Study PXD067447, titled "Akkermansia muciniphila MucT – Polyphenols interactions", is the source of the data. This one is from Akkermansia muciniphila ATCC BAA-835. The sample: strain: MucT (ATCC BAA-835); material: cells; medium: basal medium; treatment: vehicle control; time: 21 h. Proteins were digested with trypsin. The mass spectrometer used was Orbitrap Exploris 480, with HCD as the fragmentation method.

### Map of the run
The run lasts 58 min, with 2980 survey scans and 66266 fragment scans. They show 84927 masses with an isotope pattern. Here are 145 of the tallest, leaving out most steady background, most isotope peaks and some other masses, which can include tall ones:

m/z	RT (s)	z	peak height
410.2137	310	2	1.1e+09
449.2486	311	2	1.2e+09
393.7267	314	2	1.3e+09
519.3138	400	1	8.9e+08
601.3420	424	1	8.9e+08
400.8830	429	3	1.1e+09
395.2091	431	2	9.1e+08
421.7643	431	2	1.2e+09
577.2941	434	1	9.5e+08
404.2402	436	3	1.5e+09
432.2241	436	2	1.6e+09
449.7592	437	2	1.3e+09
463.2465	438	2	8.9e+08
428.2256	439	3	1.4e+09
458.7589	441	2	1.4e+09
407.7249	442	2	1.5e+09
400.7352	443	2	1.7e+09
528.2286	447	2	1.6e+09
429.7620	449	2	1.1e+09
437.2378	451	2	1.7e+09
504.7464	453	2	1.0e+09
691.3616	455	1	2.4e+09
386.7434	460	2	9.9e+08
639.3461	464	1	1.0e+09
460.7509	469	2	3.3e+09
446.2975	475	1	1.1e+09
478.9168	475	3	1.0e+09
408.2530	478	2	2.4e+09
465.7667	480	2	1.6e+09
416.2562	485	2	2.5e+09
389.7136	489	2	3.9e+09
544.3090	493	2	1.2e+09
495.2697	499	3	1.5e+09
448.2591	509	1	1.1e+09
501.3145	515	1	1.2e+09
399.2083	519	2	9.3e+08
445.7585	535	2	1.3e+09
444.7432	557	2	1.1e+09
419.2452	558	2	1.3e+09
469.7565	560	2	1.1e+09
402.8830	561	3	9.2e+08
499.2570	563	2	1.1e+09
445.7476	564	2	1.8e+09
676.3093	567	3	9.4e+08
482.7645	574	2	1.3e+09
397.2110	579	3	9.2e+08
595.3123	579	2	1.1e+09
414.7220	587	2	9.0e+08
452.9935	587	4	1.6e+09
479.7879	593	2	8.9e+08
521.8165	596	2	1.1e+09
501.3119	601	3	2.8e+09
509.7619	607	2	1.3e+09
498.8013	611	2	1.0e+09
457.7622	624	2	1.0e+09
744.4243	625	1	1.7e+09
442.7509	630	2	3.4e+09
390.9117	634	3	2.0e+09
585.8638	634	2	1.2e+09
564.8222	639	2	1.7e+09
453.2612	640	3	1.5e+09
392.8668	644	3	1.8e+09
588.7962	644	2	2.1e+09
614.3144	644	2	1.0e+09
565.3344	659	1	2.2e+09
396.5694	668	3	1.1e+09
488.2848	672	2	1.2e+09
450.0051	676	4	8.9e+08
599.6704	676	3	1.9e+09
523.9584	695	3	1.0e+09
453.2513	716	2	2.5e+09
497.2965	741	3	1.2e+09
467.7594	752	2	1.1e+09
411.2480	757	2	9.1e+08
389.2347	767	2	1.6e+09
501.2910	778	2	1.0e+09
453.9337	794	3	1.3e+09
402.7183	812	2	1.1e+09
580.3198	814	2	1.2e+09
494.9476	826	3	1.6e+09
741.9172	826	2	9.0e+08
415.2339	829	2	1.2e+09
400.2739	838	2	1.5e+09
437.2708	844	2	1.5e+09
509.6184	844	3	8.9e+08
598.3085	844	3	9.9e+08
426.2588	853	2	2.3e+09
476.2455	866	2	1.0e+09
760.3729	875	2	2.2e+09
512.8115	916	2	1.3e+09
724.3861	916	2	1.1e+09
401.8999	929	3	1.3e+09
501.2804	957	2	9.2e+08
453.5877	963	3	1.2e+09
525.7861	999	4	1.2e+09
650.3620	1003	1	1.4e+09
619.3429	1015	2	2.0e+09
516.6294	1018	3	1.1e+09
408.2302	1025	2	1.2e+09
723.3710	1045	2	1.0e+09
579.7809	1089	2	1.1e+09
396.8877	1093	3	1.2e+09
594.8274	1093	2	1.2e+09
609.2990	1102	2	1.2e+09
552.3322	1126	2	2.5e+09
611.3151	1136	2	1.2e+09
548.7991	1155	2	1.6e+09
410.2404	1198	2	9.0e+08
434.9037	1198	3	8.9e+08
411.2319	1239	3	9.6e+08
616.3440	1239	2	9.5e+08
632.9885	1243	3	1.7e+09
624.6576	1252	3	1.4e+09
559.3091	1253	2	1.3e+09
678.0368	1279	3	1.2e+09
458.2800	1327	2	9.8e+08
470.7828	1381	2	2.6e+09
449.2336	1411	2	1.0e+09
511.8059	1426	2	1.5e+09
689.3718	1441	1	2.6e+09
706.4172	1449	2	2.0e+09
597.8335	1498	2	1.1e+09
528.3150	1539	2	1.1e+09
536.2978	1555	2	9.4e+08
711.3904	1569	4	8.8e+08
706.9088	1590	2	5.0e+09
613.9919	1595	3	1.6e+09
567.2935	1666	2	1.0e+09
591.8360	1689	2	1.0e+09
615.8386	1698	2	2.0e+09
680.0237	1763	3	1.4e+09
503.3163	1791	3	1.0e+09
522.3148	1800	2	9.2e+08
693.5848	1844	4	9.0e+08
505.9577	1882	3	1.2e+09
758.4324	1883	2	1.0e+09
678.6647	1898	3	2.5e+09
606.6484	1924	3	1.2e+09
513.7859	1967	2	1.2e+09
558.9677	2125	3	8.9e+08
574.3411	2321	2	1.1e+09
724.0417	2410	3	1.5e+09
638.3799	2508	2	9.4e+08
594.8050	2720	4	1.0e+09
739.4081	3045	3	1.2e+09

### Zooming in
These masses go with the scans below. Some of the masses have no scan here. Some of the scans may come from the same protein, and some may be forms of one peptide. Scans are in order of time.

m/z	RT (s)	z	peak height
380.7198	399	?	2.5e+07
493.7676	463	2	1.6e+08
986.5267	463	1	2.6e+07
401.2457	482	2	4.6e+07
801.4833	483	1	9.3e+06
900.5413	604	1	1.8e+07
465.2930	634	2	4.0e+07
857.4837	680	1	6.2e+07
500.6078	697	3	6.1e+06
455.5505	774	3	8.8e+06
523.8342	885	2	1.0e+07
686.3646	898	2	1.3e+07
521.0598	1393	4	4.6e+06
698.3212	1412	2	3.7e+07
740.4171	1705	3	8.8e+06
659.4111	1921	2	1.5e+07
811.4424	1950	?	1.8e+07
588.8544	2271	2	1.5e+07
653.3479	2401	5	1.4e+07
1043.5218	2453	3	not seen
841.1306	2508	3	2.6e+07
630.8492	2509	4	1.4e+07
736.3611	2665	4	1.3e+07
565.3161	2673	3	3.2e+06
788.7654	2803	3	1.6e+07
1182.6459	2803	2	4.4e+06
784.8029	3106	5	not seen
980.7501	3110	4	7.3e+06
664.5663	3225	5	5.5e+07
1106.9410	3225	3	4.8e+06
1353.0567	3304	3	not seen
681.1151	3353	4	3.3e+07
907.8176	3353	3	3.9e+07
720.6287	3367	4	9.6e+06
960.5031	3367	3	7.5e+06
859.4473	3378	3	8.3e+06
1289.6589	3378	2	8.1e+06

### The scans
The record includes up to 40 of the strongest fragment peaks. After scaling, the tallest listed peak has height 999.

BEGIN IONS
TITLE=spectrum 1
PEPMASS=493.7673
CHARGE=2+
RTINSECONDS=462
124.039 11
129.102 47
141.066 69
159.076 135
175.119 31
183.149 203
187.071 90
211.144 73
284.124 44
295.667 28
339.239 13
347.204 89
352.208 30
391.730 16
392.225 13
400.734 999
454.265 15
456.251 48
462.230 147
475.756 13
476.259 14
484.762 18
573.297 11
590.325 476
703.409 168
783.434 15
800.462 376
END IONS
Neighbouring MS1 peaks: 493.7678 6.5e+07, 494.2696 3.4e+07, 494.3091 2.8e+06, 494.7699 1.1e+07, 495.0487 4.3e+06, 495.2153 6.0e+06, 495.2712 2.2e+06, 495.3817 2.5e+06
Hits:
#1 GEPIKDTAR (99%)
Source protein: Ornithine carbamoyltransferase (arcB, B2UML6)
Peak annotations:
a2: 159.076
y1: 175.119
internal PI-28: 183.149
b2: 187.071
internal PI: 211.144
b3: 284.124
y5(2+): 295.667
internal PIK: 339.239
y3: 347.204
y6(2+): 352.208
y7-18(2+): 391.730
y7-17(2+): 392.225
y7(2+): 400.734
internal PIKD: 454.265
y8-18(2+): 456.251
y4: 462.230
precursor-18(2+): 484.762
y5-17: 573.297
y5: 590.325
y6: 703.409
y7-17: 783.434
y7: 800.462

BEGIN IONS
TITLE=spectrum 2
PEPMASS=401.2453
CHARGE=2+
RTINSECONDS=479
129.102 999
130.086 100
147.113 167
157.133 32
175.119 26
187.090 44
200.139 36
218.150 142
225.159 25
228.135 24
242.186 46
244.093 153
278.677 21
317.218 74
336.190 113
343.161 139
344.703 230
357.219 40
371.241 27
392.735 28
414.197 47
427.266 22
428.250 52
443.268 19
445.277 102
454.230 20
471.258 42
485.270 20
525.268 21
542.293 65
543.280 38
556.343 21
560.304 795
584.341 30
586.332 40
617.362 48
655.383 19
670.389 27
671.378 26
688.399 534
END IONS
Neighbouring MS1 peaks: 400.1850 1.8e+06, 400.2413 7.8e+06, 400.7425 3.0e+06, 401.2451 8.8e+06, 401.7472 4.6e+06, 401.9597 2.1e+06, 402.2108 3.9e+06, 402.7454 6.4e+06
Hits:
#1 LAATQGLK (95%)
Source protein: Bacteriophage head to tail connecting protein (CXU22_03560, A0A2N8HF49)
Peak annotations:
y1-18: 129.102
y1-17: 130.086
y1: 147.113
a2: 157.133
y2-18: 242.186
y3: 317.218
y7-17(2+): 336.190
y7(2+): 344.703
precursor-17(2+): 392.735
y4-18: 427.266
y4-17: 428.250
y4: 445.277
b5: 485.270
b6-17: 525.268
b6: 542.293
y6: 617.362
b7: 655.383
y7-18: 670.389
y7-17: 671.378
y7: 688.399

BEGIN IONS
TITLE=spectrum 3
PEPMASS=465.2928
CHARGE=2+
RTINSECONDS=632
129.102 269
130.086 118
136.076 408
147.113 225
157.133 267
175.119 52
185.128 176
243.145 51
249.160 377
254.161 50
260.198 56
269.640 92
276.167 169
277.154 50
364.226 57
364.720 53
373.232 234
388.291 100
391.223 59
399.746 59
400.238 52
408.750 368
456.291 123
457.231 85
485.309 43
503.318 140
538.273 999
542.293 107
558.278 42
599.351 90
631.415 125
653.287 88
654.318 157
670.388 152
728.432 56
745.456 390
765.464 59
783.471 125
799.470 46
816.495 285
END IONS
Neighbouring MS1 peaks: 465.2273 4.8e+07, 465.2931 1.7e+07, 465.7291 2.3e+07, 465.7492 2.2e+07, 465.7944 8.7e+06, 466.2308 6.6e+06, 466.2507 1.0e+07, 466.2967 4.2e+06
Hits: no peptide assigned

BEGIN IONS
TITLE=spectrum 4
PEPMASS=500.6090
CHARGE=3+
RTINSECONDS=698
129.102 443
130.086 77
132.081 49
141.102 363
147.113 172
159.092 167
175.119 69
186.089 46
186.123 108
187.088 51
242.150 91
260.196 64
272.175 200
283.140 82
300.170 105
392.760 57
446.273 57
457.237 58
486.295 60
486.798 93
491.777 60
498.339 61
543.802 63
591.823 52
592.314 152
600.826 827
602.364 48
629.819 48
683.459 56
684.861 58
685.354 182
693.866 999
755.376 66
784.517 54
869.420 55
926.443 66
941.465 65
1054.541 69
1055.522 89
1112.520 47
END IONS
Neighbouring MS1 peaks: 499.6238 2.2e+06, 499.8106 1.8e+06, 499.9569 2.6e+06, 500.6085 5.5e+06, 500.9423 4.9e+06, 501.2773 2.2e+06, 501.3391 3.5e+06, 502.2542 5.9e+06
Hits:
#1 IWNDRVNGVNGKK (99%)
Source protein: DUF3313 domain-containing protein (Amuc_2147, B2UPS7)
Peak annotations:
y1-18: 129.102
y1-17: 130.086
y1: 147.113
immonium W: 159.092
internal GK: 186.123
a2: 272.175
b2: 300.170
y4: 446.273
y9(2+): 486.295
y10(2+): 543.802
y11-18(2+): 591.823
y11-17(2+): 592.314
y11(2+): 600.826
y6: 602.364
y12-18(2+): 684.861
y12(2+): 693.866
b9: 1054.541

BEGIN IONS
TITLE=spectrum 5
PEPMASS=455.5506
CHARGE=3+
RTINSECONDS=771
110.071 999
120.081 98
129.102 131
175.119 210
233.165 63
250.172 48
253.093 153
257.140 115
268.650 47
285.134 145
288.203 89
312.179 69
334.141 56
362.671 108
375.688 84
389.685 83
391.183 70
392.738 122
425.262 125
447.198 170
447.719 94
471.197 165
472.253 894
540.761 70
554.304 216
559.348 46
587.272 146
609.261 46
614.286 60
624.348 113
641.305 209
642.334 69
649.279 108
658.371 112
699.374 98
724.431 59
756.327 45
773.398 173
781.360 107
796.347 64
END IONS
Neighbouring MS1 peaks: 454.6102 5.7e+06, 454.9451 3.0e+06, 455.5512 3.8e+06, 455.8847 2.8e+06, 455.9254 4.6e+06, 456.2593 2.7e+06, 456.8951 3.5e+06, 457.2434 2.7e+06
Hits:
#1 HFADIGHDPAER (99%)
Source protein: Glutamine-dependent NAD(+) synthetase (nadE, B2UPI0)
Peak annotations:
immonium H: 110.071
immonium F: 120.081
y1: 175.119
internal HD: 253.093
a2: 257.140
b2: 285.134
internal FAD: 334.141
y6(2+): 362.671
b7(2+): 389.685
y7(2+): 391.183
b8(2+): 447.198
y8(2+): 447.719
b4: 471.197
y4: 472.253
y10(2+): 540.761
y5: 587.272
y11(2+): 614.286
b6: 641.305
y7: 781.360

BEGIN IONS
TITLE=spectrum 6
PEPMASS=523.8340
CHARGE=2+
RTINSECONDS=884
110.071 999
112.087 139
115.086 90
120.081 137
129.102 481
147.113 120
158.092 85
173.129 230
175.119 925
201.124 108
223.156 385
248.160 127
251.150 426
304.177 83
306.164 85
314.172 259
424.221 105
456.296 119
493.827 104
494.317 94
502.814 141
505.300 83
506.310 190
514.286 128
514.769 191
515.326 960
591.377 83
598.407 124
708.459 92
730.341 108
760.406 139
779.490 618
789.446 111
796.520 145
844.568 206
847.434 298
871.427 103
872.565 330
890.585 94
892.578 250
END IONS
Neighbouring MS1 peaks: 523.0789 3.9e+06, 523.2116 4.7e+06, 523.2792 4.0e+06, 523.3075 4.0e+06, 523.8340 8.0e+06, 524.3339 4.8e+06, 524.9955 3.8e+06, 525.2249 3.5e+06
Hits:
#1 HLALRAPLR (90%)
Source protein: DUF2851 family protein (Amuc_1121, B2UR62)
Peak annotations:
immonium H: 110.071
immonium R-17: 112.087
y1-17: 158.092
y1: 175.119
a2: 223.156
b2: 251.150
b3-18: 304.177
y4: 456.296
precursor-17(2+): 515.326
b5: 591.377
y6-17: 708.459
y7-17: 779.490
y7: 796.520
y8-17: 892.578

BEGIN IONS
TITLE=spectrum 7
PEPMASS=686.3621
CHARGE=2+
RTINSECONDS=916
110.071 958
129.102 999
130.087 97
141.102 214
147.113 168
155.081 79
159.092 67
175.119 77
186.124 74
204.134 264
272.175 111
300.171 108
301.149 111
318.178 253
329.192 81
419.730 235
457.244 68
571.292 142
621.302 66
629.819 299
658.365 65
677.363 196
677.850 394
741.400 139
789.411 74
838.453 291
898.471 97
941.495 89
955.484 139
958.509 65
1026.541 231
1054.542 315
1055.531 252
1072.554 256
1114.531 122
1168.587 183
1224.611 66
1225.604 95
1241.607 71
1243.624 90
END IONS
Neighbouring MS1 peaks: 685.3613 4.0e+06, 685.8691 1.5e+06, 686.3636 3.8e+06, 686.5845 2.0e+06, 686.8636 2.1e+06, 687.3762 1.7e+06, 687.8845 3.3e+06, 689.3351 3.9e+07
Relative to scan 4, the neutral mass is about 128.10 Da lighter. The peaks in common include that scan's b2, b9 and y1. Moved by the same mass, divided by the ion's charge: that scan's y4 to 318.178 (y3 here), y12(2+) to 629.819 (y11(2+) here).
Hits:
#1 IWNDRVNGVNGK (99%)
Source protein: DUF3313 domain-containing protein (Amuc_2147, B2UPS7)
Peak annotations:
y1-18: 129.102
y1-17: 130.087
y1: 147.113
immonium W: 159.092
y2-18: 186.124
y2: 204.134
a2: 272.175
b2: 300.171
y3-17: 301.149
y3: 318.178
y5-17: 457.244
y11-17(2+): 621.302
y11(2+): 629.819
precursor-18(2+): 677.363
precursor-17(2+): 677.850
b8: 955.484
y9: 958.509
b9: 1054.542
y10-17: 1055.531
y10: 1072.554
b10: 1168.587
b11: 1225.604
y11-17: 1241.607

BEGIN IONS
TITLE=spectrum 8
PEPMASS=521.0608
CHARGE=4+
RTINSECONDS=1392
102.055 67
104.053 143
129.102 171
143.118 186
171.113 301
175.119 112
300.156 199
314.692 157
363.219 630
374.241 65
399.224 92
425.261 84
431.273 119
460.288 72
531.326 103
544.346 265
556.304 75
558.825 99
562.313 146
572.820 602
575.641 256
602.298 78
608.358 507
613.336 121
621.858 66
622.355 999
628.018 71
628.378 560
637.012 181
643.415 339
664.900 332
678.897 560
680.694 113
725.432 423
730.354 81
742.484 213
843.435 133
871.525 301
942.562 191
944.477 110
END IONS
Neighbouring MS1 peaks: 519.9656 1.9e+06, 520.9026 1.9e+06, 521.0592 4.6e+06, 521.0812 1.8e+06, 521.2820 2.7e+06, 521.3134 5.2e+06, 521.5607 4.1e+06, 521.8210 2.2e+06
Hits:
#1 NARHERVPLAVIPPATLAR (90%)
Source protein: DUF2851 family protein (Amuc_1121, B2UR62)
Peak annotations:
immonium E: 102.055
internal AV-28: 143.118
internal AV: 171.113
y1: 175.119
y6(2+): 314.692
y7(2+): 363.219
y4: 460.288
y5: 531.326
b10(2+): 572.820
b11(2+): 622.355
y6: 628.378
b12(2+): 678.897
y7: 725.432

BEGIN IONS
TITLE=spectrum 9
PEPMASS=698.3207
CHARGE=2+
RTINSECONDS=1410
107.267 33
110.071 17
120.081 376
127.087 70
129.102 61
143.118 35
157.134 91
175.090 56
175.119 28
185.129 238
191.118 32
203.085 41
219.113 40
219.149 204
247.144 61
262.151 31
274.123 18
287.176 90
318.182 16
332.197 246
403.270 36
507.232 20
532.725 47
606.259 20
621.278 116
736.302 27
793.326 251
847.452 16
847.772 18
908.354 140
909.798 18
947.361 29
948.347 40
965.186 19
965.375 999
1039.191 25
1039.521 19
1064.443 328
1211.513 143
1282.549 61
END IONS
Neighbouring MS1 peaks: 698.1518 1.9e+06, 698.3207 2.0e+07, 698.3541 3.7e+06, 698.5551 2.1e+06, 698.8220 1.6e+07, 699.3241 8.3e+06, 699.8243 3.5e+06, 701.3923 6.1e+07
Hits:
#1 IAFVGDGDNNMSR (99%)
Source protein: Ornithine carbamoyltransferase (arcB, B2UML6)
Peak annotations:
immonium F: 120.081
a2: 157.134
y1: 175.119
b2: 185.129
internal AF-28: 191.118
internal AF: 219.113
internal FV-28: 219.149
internal FV: 247.144
y2: 262.151
internal AFV: 318.182
b3: 332.197
y4: 507.232
y10(2+): 532.725
y11(2+): 606.259
y5: 621.278
y6: 736.302
y7: 793.326
y8: 908.354
y9-18: 947.361
y9-17: 948.347
y9: 965.375
y10: 1064.443
y11: 1211.513
y12: 1282.549

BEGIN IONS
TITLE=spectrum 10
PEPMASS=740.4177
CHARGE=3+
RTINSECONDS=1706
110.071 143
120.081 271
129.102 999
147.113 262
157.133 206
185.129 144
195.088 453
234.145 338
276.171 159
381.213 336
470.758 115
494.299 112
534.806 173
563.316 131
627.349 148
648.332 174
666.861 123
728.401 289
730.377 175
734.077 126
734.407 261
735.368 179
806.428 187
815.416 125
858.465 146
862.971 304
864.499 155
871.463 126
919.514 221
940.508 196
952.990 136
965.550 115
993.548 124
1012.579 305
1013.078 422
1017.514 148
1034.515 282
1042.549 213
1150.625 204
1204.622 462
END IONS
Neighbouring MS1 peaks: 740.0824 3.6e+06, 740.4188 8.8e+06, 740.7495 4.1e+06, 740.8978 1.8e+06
Hits:
#1 GHHERLPLKGQTWALIFSK with an M+1 precursor (99%)
Source protein: Ornithine carbamoyltransferase (arcB, B2UML6)
Peak annotations:
immonium H: 110.071
immonium F: 120.081
y1-18: 129.102
y1: 147.113
internal AL-28: 157.133
internal AL: 185.129
b2: 195.088
y2: 234.145
y3: 381.213
b8(2+): 470.758
y4: 494.299
b9(2+): 534.806
b10(2+): 563.316
b11(2+): 627.349
b6: 730.377
precursor-18(3+): 734.077
precursor-17(3+): 734.407
b14(2+): 806.428
b15(2+): 862.971
y7: 864.499
b16(2+): 919.514
b8: 940.508
y8: 965.550
y17(2+): 1012.579
y17(2+) iso1: 1013.078
y10: 1150.625

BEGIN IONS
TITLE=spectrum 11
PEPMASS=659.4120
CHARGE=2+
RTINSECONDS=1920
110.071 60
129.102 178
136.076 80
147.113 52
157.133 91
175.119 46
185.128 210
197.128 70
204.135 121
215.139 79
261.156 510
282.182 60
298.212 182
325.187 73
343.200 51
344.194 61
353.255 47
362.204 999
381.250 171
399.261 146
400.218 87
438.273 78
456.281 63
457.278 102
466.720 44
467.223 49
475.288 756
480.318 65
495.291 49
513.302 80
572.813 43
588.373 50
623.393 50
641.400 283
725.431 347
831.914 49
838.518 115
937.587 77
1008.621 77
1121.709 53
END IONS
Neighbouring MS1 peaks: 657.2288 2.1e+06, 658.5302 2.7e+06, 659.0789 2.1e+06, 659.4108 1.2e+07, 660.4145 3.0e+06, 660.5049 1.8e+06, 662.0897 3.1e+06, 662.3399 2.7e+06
Hits:
#1 VPLAVIPPATLAR (90%)
Source protein: DUF2851 family protein (Amuc_1121, B2UR62)
Peak annotations:
y1: 175.119
b2: 197.128
a4: 353.255
b4: 381.250
b5: 480.318
y7: 725.431
y8: 838.518
y9: 937.587
y10: 1008.621
y11: 1121.709

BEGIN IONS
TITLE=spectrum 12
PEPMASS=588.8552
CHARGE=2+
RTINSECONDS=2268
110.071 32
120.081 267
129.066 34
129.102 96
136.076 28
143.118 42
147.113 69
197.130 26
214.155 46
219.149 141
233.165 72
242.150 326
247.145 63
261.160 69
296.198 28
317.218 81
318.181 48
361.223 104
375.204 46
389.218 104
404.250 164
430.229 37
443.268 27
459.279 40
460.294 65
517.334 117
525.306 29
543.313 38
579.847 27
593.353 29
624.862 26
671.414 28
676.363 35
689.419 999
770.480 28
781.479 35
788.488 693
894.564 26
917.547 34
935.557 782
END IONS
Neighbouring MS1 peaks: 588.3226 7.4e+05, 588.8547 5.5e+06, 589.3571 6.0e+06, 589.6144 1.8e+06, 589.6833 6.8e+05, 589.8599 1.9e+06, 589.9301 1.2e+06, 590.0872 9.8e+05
Hits:
#1 AGIFVTALSGIK (99%)
Source protein: DUF3313 domain-containing protein (Amuc_2147, B2UPS7)
Peak annotations:
immonium F: 120.081
b2: 129.066
y1-18: 129.102
y1: 147.113
a3: 214.155
internal FV-28: 219.149
internal IF-28: 233.165
b3: 242.150
internal FV: 247.145
internal IF: 261.160
y3: 317.218
internal GIF: 318.181
a4: 361.223
b4: 389.218
y4: 404.250
y9-18(2+): 459.279
y5: 517.334
precursor-18(2+): 579.847
y7-18: 671.414
y7: 689.419
y8-18: 770.480
y8: 788.488
y9-18: 917.547
y9: 935.557

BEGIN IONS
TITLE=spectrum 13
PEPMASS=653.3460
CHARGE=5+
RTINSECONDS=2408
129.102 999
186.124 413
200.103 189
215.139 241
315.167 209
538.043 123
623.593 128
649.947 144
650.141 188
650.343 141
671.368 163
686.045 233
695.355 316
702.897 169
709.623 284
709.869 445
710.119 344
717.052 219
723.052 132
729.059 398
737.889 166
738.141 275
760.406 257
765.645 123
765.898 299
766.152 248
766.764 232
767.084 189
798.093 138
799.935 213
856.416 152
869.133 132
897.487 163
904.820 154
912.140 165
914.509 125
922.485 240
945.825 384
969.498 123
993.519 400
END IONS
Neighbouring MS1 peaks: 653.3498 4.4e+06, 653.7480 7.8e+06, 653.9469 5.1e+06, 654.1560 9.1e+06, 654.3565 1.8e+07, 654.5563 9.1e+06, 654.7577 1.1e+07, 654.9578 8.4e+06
Hits:
#1 GKEITEDVLEHFAPVIFREAENRVHAQK (90%)
Source protein: Ornithine carbamoyltransferase (arcB, B2UML6)
Peak annotations:
y1-18: 129.102
b2: 186.124
b3: 315.167
precursor-17(5+): 649.947
y17(3+): 671.368
y18(3+): 717.052
y22(3+): 869.133
y15(2+): 897.487
y23(3+): 912.140
y24(3+): 945.825

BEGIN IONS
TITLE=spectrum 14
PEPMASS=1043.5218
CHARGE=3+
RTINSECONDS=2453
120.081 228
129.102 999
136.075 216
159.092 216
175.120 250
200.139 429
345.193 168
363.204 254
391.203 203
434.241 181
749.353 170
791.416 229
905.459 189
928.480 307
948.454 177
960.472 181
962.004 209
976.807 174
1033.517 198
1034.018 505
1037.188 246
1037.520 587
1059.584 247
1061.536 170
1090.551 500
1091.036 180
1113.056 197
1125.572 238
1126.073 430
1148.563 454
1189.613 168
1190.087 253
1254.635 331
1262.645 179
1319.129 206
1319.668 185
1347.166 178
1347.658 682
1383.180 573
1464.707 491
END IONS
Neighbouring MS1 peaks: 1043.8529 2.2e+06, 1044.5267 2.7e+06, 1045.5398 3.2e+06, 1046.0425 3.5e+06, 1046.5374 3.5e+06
Hits:
#1 AKYAGEEQALFEN(+0.98)LAETLGYHANKTAMR with an M+1 precursor (90%)
Source protein: DUF2851 family protein (Amuc_1121, B2UR62)
Peak annotations:
immonium F: 120.081
immonium Y: 136.075
y1: 175.120
b2: 200.139
b3-18: 345.193
b3: 363.204
b4: 434.241
b7: 749.353
y7: 791.416
y8: 928.480
b9: 948.454
y17(2+): 960.472
y26(3+): 976.807
y18(2+): 1034.018
precursor-18(3+): 1037.188
precursor-17(3+): 1037.520
b10: 1061.536
y19(2+): 1090.551
y20(2+): 1126.073
y10: 1148.563
y21(2+): 1190.087
y22(2+): 1254.635
y23(2+): 1319.129
y24(2+): 1347.658
y25(2+): 1383.180
y26(2+): 1464.707

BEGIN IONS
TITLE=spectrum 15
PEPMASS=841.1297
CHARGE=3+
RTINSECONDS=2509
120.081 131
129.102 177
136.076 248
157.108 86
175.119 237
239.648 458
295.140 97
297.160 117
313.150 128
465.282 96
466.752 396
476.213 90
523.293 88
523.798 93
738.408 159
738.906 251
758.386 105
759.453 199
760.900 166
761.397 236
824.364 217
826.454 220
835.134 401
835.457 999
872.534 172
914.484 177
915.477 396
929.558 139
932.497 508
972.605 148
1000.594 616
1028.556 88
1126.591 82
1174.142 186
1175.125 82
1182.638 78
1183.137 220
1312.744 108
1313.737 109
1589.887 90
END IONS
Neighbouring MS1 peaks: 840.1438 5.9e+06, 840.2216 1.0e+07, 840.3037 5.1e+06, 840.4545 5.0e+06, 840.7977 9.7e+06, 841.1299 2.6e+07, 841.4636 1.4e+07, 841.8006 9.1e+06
Hits:
#1 RLGFTLAIGAPTNYLPLEDFRR with an M+1 precursor (85%)
Source protein: Ornithine carbamoyltransferase (arcB, B2UML6)
Peak annotations:
immonium F: 120.081
immonium Y: 136.076
y1-18: 157.108
y1: 175.119
y3(2+): 239.648
internal PTN-18: 295.140
y4(2+): 297.160
internal PTN: 313.150
b9(2+): 465.282
y7(2+): 466.752
internal PTNY: 476.213
y8(2+): 523.293
y8(2+) iso1: 523.798
b14(2+): 738.408
b14(2+) iso1: 738.906
internal PLEDFR: 758.386
b7: 759.453
y12(2+): 760.900
y12(2+) iso1: 761.397
b8: 872.534
y7-18: 914.484
y7-17: 915.477
b9: 929.558
y7: 932.497
a10: 972.605
b10: 1000.594
y8-17: 1028.556
y21(2+): 1182.638
y21(2+) iso1: 1183.137
b13: 1312.744
b13 iso1: 1313.737

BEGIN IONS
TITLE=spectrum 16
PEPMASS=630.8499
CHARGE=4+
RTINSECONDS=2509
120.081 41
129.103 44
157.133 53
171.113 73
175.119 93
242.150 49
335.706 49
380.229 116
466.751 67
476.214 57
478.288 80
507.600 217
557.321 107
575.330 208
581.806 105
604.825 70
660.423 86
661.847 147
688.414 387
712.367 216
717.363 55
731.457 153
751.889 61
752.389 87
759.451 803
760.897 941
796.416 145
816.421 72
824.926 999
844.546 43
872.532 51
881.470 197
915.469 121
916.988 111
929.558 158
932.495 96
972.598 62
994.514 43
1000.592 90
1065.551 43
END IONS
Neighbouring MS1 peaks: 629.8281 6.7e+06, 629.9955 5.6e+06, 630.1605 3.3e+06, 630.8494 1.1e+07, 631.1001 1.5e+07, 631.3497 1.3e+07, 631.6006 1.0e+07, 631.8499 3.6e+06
Hits:
#1 RLGFTLAIGAPTNYLPLEDFRR (99%)
Source protein: Ornithine carbamoyltransferase (arcB, B2UML6)
Peak annotations:
immonium F: 120.081
internal LG: 171.113
y1: 175.119
internal AIG: 242.150
b6-18(2+): 335.706
b7(2+): 380.229
y7(2+): 466.751
internal PTNY: 476.214
y3: 478.288
y12(3+): 507.600
b5-18: 557.321
b5: 575.330
y9(2+): 604.825
a6: 660.423
y10(2+): 661.847
b6: 688.414
y11(2+): 712.367
a7: 731.457
y12-18(2+): 751.889
y12-17(2+): 752.389
b7: 759.451
y12(2+): 760.897
y13(2+): 796.416
y14(2+): 824.926
a8: 844.546
b8: 872.532
y15(2+): 881.470
y7-17: 915.469
y16(2+): 916.988
b9: 929.558
y7: 932.495
a10: 972.598
b10: 1000.592

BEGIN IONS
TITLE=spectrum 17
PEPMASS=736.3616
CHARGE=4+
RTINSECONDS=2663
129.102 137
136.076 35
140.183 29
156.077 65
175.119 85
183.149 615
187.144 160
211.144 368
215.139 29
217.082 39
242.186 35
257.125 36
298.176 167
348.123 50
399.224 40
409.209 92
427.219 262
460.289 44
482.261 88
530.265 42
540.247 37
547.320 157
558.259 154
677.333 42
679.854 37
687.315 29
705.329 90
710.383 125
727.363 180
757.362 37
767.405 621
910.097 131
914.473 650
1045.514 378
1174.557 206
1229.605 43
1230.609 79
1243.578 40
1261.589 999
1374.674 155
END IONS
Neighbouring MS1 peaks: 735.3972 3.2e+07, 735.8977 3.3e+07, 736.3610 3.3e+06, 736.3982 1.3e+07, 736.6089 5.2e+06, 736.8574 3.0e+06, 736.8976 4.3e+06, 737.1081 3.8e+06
Hits:
#1 TIDEWAREITDVYSSTYGHWTQKR (60%)
Source protein: DUF3313 domain-containing protein (Amuc_2147, B2UPS7), if the peptide is right
Peak annotations:
immonium Y: 136.076
y1: 175.119
a2: 187.144
b2: 215.139
y12(2+): 757.362
y22(3+): 910.097

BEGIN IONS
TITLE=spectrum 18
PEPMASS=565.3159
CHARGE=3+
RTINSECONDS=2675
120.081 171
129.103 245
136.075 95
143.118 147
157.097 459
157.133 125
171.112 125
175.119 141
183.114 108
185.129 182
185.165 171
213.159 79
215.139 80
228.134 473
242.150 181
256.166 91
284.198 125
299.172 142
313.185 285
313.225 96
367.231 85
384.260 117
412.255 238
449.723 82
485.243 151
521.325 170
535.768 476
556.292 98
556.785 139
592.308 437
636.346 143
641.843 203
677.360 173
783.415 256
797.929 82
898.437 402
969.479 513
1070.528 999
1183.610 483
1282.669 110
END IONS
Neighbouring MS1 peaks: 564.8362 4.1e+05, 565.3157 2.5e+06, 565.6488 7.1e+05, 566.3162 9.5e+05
Hits:
#1 VGALAVITADFDAFKR (99%)
Source protein: DUF2851 family protein (Amuc_1121, B2UR62)
Peak annotations:
immonium F: 120.081
a2: 129.103
internal AV-28: 143.118
b2: 157.097
internal AL-28: 157.133
internal AV: 171.112
y1: 175.119
internal AL: 185.129
internal VI-28: 185.165
internal VI: 213.159
internal IT: 215.139
b3: 228.134
internal GAL: 242.150
internal ALA: 256.166
internal LAV: 284.198
internal GALA: 313.185
a5: 384.260
b5: 412.255
y7(2+): 449.723
y8(2+): 485.243
y4: 521.325
y9(2+): 535.768
y10(2+): 592.308
y5: 636.346
y11(2+): 641.843
y12(2+): 677.360
y6: 783.415
y15(2+): 797.929
y7: 898.437
y8: 969.479
y9: 1070.528
y10: 1183.610
y11: 1282.669

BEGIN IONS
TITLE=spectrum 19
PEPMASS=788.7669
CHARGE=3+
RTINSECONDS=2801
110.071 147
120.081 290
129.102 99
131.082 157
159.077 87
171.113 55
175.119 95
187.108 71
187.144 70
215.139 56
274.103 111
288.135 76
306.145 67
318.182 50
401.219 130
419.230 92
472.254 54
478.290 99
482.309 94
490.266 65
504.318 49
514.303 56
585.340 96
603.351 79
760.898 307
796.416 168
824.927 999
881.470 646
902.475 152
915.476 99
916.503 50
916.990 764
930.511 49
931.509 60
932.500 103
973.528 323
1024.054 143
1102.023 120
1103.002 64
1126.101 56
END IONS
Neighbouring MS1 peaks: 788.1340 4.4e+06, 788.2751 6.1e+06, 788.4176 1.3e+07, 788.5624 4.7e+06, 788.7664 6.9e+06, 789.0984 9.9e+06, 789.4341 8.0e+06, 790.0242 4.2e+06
Relative to scan 16, this peptide measures about 156.09 Da lighter. The peaks in common include that scan's y1, y3, y7, y12(2+), y13(2+), y14(2+), y15(2+) and y16(2+). Moved by the same mass: that scan's b5 to 419.230 (b4 here), b7 to 603.351 (b6 here).
Hits:
#1 LGFTLAIGAPTNYLPLEDFRR (99%)
Source protein: Ornithine carbamoyltransferase (arcB, B2UML6)
Peak annotations:
immonium F: 120.081
b2: 171.113
y1: 175.119
internal TL-28: 187.144
internal TL: 215.139
internal GFT-18: 288.135
internal GFT: 306.145
b3: 318.182
b4-18: 401.219
b4: 419.230
y3: 478.290
b5-18: 514.303
b6-18: 585.340
b6: 603.351
y12(2+): 760.898
y13(2+): 796.416
y14(2+): 824.927
y15(2+): 881.470
y7-17: 915.476
y16(2+): 916.990
y7: 932.500
y17(2+): 973.528
y18(2+): 1024.054
y20(2+): 1126.101

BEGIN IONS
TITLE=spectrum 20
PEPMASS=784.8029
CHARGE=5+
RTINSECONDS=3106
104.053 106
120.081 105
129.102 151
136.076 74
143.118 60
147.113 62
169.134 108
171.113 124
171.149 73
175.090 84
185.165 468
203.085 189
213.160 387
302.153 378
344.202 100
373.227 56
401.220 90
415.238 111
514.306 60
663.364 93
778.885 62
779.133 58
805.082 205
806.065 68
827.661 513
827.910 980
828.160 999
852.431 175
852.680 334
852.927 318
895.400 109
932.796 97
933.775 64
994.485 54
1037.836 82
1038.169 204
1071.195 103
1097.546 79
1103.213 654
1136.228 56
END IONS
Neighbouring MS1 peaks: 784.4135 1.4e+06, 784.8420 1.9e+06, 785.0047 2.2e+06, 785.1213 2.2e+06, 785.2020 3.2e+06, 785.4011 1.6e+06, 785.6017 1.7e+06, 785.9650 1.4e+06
Hits:
#1 VLMAVVPVDTVHMDVRPDTAEGFDALRSLAEYFQK (90%)
Source protein: DUF3313 domain-containing protein (Amuc_2147, B2UPS7)
Peak annotations:
immonium M: 104.053
immonium F: 120.081
y1-18: 129.102
immonium Y: 136.076
y1: 147.113
a2: 185.165
b2: 213.160
internal MAV: 302.153
b3: 344.202
internal MAVV: 401.220
b4: 415.238
b5: 514.306
y11(2+): 663.364
y21(3+): 805.082
y24(3+): 932.796
y27(3+): 1037.836
y27(3+) iso1: 1038.169
y29(3+): 1103.213
y30(3+): 1136.228

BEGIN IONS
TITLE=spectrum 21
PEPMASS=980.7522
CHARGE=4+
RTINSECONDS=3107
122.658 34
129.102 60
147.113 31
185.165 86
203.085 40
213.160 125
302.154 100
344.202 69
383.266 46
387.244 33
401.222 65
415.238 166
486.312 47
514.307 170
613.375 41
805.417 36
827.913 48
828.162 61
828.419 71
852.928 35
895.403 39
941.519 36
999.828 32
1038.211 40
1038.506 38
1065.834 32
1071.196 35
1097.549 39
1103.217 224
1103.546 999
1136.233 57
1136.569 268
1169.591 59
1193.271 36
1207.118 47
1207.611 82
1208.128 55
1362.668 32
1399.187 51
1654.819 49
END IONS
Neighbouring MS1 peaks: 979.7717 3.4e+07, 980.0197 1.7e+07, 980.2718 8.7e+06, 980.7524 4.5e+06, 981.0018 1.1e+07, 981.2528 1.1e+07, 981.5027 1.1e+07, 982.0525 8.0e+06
Same neutral mass as scan 20, in a different charge state and at about the same time. The peaks in common include scan 20's b2, b3, b4, b5, y1, y29(3+) and y30(3+).
Hits:
#1 VLMAVVPVDTVHMDVRPDTAEGFDALRSLAEYFQK (60%)
Source protein: DUF3313 domain-containing protein (Amuc_2147, B2UPS7), if the peptide is right
Peak annotations:
y1-18: 129.102
y1: 147.113
a2: 185.165
b2: 213.160
internal MAV: 302.154
b3: 344.202
a4: 387.244
internal MAVV: 401.222
b4: 415.238
a5: 486.312
b5: 514.307
b6: 613.375
y29(3+): 1103.217
y30(3+): 1136.233
y21(2+): 1207.118
y21(2+) iso1: 1207.611

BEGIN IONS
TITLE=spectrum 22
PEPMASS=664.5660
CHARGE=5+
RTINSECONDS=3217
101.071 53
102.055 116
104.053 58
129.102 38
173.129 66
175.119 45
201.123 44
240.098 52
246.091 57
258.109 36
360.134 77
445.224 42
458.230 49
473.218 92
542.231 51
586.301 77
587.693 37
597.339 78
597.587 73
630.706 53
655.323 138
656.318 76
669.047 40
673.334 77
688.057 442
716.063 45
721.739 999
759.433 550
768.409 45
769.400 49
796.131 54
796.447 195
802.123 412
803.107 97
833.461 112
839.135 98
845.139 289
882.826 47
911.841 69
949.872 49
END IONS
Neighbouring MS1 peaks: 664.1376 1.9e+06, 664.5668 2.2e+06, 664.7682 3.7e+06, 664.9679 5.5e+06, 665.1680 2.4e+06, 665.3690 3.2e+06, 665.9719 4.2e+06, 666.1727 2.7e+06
Hits:
#1 MNNLLSIEQLTGDEIRDLLALGHRLKAER (99%)
Source protein: Ornithine carbamoyltransferase (arcB, B2UML6)
Peak annotations:
immonium Q: 101.071
immonium E: 102.055
immonium M: 104.053
internal LS-28: 173.129
y1: 175.119
internal LS: 201.123
internal EQ-18: 240.098
b2: 246.091
internal EQ: 258.109
b3: 360.134
a4: 445.224
b4: 473.218
b5: 586.301
y15(3+): 587.693
y16(3+): 630.706
b6-18: 655.323
y17(3+): 669.047
b6: 673.334
y18(3+): 688.057
y19(3+): 721.739
y20(3+): 759.433
b7-18: 768.409
y21(3+): 802.123
y22(3+): 845.139
y23(3+): 882.826
y24(3+): 911.841

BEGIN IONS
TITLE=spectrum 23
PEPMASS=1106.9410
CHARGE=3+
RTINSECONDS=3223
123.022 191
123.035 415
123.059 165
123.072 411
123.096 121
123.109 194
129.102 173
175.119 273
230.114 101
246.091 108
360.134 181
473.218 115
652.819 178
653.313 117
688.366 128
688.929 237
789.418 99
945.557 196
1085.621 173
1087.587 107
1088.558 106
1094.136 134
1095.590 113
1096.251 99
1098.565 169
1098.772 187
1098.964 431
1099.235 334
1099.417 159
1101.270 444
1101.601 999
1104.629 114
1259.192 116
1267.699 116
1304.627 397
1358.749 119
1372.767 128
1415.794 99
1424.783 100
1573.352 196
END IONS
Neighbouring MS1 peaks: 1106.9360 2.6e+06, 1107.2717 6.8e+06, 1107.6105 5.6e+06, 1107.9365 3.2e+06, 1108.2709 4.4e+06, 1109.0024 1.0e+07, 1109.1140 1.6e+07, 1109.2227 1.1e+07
Same neutral mass as scan 22, in a different charge state and at about the same time. Shared peaks include scan 22's b2, b3, b4 and y1.
Hits:
#1 MNNLLSIEQLTGDEIRDLLALGHRLKAER (60%)
Source protein: Ornithine carbamoyltransferase (arcB, B2UML6), if the peptide is right
Peak annotations:
y1: 175.119
b2: 246.091
b3: 360.134
b4: 473.218
y12(2+): 688.929
y16(2+): 945.557
precursor-17(3+): 1101.270
precursor-17(3+) iso1: 1101.601
y24-17(2+): 1358.749

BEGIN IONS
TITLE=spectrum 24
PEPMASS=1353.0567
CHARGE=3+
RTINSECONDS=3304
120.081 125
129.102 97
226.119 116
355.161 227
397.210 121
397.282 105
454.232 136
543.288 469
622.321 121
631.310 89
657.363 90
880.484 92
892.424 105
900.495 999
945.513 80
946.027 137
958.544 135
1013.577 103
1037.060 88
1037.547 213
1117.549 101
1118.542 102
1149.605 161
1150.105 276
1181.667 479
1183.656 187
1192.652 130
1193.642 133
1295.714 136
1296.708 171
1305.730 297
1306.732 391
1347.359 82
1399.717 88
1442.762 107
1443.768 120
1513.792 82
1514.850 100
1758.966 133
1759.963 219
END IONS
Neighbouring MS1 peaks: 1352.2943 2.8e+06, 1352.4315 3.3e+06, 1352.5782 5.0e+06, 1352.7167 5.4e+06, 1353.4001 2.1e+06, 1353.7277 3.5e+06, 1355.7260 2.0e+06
Hits:
#1 SLFPAGNALHLALPEQVPGAPGLEYAFNPALPFLPSPSR with an M+1 precursor (80%)
Source protein: Glutamine-dependent NAD(+) synthetase (nadE, B2UPI0), if the peptide is right
Peak annotations:
immonium F: 120.081
internal PAG: 226.119
internal PEQ: 355.161
internal PGLE: 397.210
internal PEQV: 454.232
y5: 543.288
internal PGLEYA: 631.310
y8: 900.495
y9: 1013.577
y19(2+): 1037.060
y22(2+): 1149.605
y22(2+) iso1: 1150.105
y11: 1181.667
b12: 1192.652
y12: 1295.714
y12 iso1: 1296.708
b13: 1305.730
b13 iso1: 1306.732
y13: 1442.762
y13 iso1: 1443.768
y14: 1513.792
b17: 1758.966
b17 iso1: 1759.963

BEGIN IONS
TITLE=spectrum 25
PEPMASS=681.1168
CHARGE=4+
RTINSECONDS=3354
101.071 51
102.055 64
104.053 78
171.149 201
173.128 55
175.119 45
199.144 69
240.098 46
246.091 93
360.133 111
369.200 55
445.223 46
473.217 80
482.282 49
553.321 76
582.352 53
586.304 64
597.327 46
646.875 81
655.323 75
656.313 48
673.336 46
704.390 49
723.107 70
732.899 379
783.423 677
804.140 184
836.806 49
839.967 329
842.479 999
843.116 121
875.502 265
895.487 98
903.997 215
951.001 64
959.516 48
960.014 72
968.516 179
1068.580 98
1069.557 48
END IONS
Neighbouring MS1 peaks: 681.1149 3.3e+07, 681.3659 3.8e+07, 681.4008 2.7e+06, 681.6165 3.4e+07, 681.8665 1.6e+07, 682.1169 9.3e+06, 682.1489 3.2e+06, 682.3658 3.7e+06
Relative to scan 22, the neutral mass is about 597.36 Da lighter. The peaks in common include that scan's b2, b3, b4, b5, b6 and y1.
Hits:
#1 MNNLLSIEQLTGDEIRDLLALGHR (99%)
Source protein: Ornithine carbamoyltransferase (arcB, B2UML6)
Peak annotations:
immonium Q: 101.071
immonium E: 102.055
immonium M: 104.053
y1: 175.119
b2: 246.091
b3: 360.133
y3: 369.200
a4: 445.223
b4: 473.217
y4: 482.282
y5: 553.321
y10(2+): 582.352
b5: 586.304
y11(2+): 646.875
b6-18: 655.323
b6-17: 656.313
b6: 673.336
y12(2+): 704.390
y13(2+): 732.899
y14(2+): 783.423
y15(2+): 839.967
y16-17(2+): 895.487
y16(2+): 903.997
y17-18(2+): 959.516
y17-18(2+) iso1: 960.014
y17(2+): 968.516
y19(2+): 1068.580

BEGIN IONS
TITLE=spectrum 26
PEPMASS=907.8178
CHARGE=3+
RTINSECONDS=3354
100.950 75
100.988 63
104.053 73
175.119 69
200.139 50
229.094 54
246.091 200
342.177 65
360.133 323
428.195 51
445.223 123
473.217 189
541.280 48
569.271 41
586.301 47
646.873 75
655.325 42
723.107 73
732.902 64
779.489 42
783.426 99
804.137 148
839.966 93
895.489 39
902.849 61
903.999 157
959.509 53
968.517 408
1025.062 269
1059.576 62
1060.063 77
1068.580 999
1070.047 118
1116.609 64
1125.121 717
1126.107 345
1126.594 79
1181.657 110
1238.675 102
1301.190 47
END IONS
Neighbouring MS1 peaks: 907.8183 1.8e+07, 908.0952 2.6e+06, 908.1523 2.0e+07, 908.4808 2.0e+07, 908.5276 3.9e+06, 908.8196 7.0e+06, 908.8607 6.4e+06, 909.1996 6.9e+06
The same neutral mass as scan 25, at another charge and at about the same time. The peaks in common include that scan's y1, y11(2+), y13(2+), y14(2+), y15(2+), y16(2+), y17(2+) and y19(2+).
Hits:
#1 MNNLLSIEQLTGDEIRDLLALGHR (99%)
Source protein: Ornithine carbamoyltransferase (arcB, B2UML6)
Peak annotations:
immonium M: 104.053
y1: 175.119
internal NN: 229.094
b2: 246.091
internal NNL: 342.177
b3: 360.133
a4: 445.223
b4: 473.217
b5-17: 569.271
b5: 586.301
y11(2+): 646.873
b6-18: 655.325
y13(2+): 732.902
y7: 779.489
y14(2+): 783.426
y15(2+): 839.966
y16-17(2+): 895.489
y16(2+): 903.999
y17-18(2+): 959.509
y17(2+): 968.517
y18(2+): 1025.062
y19-18(2+): 1059.576
y19-17(2+): 1060.063
y19(2+): 1068.580
y20-17(2+): 1116.609
y20(2+): 1125.121
y21(2+): 1181.657
y22(2+): 1238.675

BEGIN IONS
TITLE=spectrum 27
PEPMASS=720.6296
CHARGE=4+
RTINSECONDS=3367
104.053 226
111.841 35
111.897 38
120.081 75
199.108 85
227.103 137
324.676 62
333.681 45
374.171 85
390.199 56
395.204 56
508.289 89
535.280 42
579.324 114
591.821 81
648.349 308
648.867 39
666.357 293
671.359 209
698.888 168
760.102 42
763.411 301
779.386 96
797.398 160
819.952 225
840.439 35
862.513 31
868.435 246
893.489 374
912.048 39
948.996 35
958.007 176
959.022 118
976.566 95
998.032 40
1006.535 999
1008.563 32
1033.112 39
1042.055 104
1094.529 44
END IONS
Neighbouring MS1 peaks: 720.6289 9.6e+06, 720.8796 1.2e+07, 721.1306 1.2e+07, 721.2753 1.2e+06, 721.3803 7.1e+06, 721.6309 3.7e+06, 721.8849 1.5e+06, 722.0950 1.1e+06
Hits:
#1 HSGLLASMAPEFLETLLQSAAAYRFR (99%)
Source protein: DUF2851 family protein (Amuc_1121, B2UR62)
Peak annotations:
immonium M: 104.053
immonium F: 120.081
internal PE-28: 199.108
internal PE: 227.103
b7-18(2+): 324.676
b7(2+): 333.681
internal PEF: 374.171
b8-18(2+): 390.199
b4: 395.204
b5: 508.289
y9(2+): 535.280
b6: 579.324
y10(2+): 591.821
b7-18: 648.349
b7: 666.357
y17(3+): 671.359
y12(2+): 698.888
y13(2+): 763.411
b8-18: 779.386
b8: 797.398
y14(2+): 819.952
a9: 840.439
b9: 868.435
y15(2+): 893.489
y16-18(2+): 948.996
y16(2+): 958.007
y17(2+): 1006.535
y18(2+): 1042.055
b11: 1094.529

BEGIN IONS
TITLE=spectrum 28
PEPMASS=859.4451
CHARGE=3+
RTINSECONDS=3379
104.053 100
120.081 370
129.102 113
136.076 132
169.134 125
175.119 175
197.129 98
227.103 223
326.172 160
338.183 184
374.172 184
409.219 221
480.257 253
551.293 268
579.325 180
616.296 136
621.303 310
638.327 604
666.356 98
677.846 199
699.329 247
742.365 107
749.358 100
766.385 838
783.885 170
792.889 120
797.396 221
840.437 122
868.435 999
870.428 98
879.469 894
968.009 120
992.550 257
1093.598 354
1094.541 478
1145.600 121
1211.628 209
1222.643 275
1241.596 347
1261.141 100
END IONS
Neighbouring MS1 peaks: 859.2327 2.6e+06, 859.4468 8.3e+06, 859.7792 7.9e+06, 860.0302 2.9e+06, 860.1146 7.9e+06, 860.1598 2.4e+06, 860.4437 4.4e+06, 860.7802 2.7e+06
Relative to scan 27, this peptide measures about 303.18 Da lighter. Shared peaks include scan 27's b6, b7, b8 and b9.
Hits:
#1 HSGLLASMAPEFLETLLQSAAAYR (99%)
Source protein: DUF2851 family protein (Amuc_1121, B2UR62)
Peak annotations:
immonium M: 104.053
immonium F: 120.081
immonium Y: 136.076
y1: 175.119
internal PE: 227.103
y2: 338.183
internal PEF: 374.172
y3: 409.219
y4: 480.257
y5: 551.293
b6: 579.325
internal PEFLE: 616.296
b12(2+): 621.303
y6: 638.327
b7: 666.356
b13(2+): 677.846
b14(2+): 742.365
y7-17: 749.358
y7: 766.385
b15-18(2+): 783.885
b15(2+): 792.889
b8: 797.396
a9: 840.437
b9: 868.435
y8: 879.469
y9: 992.550
y10: 1093.598
y23-17(2+): 1211.628
y11: 1222.643
b12: 1241.596

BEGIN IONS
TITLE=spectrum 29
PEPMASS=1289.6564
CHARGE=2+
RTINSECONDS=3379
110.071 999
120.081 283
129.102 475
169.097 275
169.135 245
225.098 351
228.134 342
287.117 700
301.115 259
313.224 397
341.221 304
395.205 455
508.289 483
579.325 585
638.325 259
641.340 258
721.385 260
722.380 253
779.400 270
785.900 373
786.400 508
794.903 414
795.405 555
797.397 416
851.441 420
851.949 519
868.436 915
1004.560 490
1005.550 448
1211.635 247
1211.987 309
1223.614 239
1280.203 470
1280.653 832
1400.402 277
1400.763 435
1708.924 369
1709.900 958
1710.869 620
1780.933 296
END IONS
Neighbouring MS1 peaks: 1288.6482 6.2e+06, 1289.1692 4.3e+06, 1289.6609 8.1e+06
Hits:
#1 HSGLLASMAPEFLETLLQ(+0.98)SAAAYR with an M+1 precursor (90%)
Source protein: DUF2851 family protein (Amuc_1121, B2UR62)
Peak annotations:
immonium H: 110.071
immonium F: 120.081
internal AP: 169.097
b2: 225.098
b4: 395.205
b5: 508.289
b6: 579.325
y6: 638.325
b8: 797.397
b9: 868.436
y23-18(2+): 1211.635
y11: 1223.614
precursor-17(2+): 1280.653
y15: 1709.900
y16: 1780.933

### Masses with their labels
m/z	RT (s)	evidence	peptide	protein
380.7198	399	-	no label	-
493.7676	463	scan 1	GEPIKDTAR	arcB
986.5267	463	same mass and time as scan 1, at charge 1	GEPIKDTAR	arcB
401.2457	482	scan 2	LAATQGLK	Bacteriophage head to tail connecting protein (A0A2N8HF49)
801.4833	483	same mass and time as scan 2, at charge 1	LAATQGLK	Bacteriophage head to tail connecting protein (A0A2N8HF49)
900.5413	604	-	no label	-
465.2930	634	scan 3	no label	-
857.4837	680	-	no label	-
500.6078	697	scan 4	IWNDRVNGVNGKK	DUF3313 domain-containing protein (B2UPS7)
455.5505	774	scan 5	HFADIGHDPAER	nadE
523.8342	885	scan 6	HLALRAPLR	DUF2851 family protein (B2UR62)
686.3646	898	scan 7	IWNDRVNGVNGK	DUF3313 domain-containing protein (B2UPS7)
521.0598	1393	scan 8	NARHERVPLAVIPPATLAR	DUF2851 family protein (B2UR62)
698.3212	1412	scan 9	IAFVGDGDNNMSR	arcB
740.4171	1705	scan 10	GHHERLPLKGQTWALIFSK with an M+1 precursor	arcB
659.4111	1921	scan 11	VPLAVIPPATLAR	DUF2851 family protein (B2UR62)
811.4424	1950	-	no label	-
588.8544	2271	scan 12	AGIFVTALSGIK	DUF3313 domain-containing protein (B2UPS7)
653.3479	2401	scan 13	GKEITEDVLEHFAPVIFREAENRVHAQK	arcB
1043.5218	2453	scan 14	AKYAGEEQALFEN(+0.98)LAETLGYHANKTAMR with an M+1 precursor	DUF2851 family protein (B2UR62)
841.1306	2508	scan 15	RLGFTLAIGAPTNYLPLEDFRR with an M+1 precursor	arcB
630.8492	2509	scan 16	RLGFTLAIGAPTNYLPLEDFRR	arcB
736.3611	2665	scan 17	TIDEWAREITDVYSSTYGHWTQKR (uncertain)	DUF3313 domain-containing protein (B2UPS7), if the peptide is right
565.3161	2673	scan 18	VGALAVITADFDAFKR	DUF2851 family protein (B2UR62)
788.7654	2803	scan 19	LGFTLAIGAPTNYLPLEDFRR	arcB
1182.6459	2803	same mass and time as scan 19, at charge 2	LGFTLAIGAPTNYLPLEDFRR	arcB
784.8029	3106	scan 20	VLMAVVPVDTVHMDVRPDTAEGFDALRSLAEYFQK	DUF3313 domain-containing protein (B2UPS7)
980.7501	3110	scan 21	VLMAVVPVDTVHMDVRPDTAEGFDALRSLAEYFQK (uncertain)	DUF3313 domain-containing protein (B2UPS7), if the peptide is right
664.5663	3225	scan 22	MNNLLSIEQLTGDEIRDLLALGHRLKAER	arcB
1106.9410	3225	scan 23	MNNLLSIEQLTGDEIRDLLALGHRLKAER (uncertain)	arcB, if the peptide is right
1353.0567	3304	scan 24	SLFPAGNALHLALPEQVPGAPGLEYAFNPALPFLPSPSR with an M+1 precursor (uncertain)	nadE, if the peptide is right
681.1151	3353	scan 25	MNNLLSIEQLTGDEIRDLLALGHR	arcB
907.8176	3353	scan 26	MNNLLSIEQLTGDEIRDLLALGHR	arcB
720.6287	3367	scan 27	HSGLLASMAPEFLETLLQSAAAYRFR	DUF2851 family protein (B2UR62)
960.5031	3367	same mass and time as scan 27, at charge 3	HSGLLASMAPEFLETLLQSAAAYRFR	DUF2851 family protein (B2UR62)
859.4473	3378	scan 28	HSGLLASMAPEFLETLLQSAAAYR	DUF2851 family protein (B2UR62)
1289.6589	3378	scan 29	HSGLLASMAPEFLETLLQ(+0.98)SAAAYR with an M+1 precursor	DUF2851 family protein (B2UR62)

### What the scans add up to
- Scans 1, 9, 10, 13, 15, 16, 19, 22, 25 and 26: 8 peptides of Ornithine carbamoyltransferase (arcB, B2UML6). These scans cover residues 1-48, 81-89, 153-165, 173-194 and 266-293 of its 305 residues. Scan 23 may belong here too.
- Scans 4, 7, 12 and 20: 4 peptides of DUF3313 domain-containing protein (Amuc_2147, B2UPS7). These scans cover residues 63-110 and 153-164 of its 252 residues. Scans 17 and 21 may belong here too.
- Scans 6, 8, 11, 14, 18, 27, 28 and 29: 7 peptides of DUF2851 family protein (Amuc_1121, B2UR62). These scans cover residues 135-153, 169-194, 204-240 and 312-327 of its 457 residues.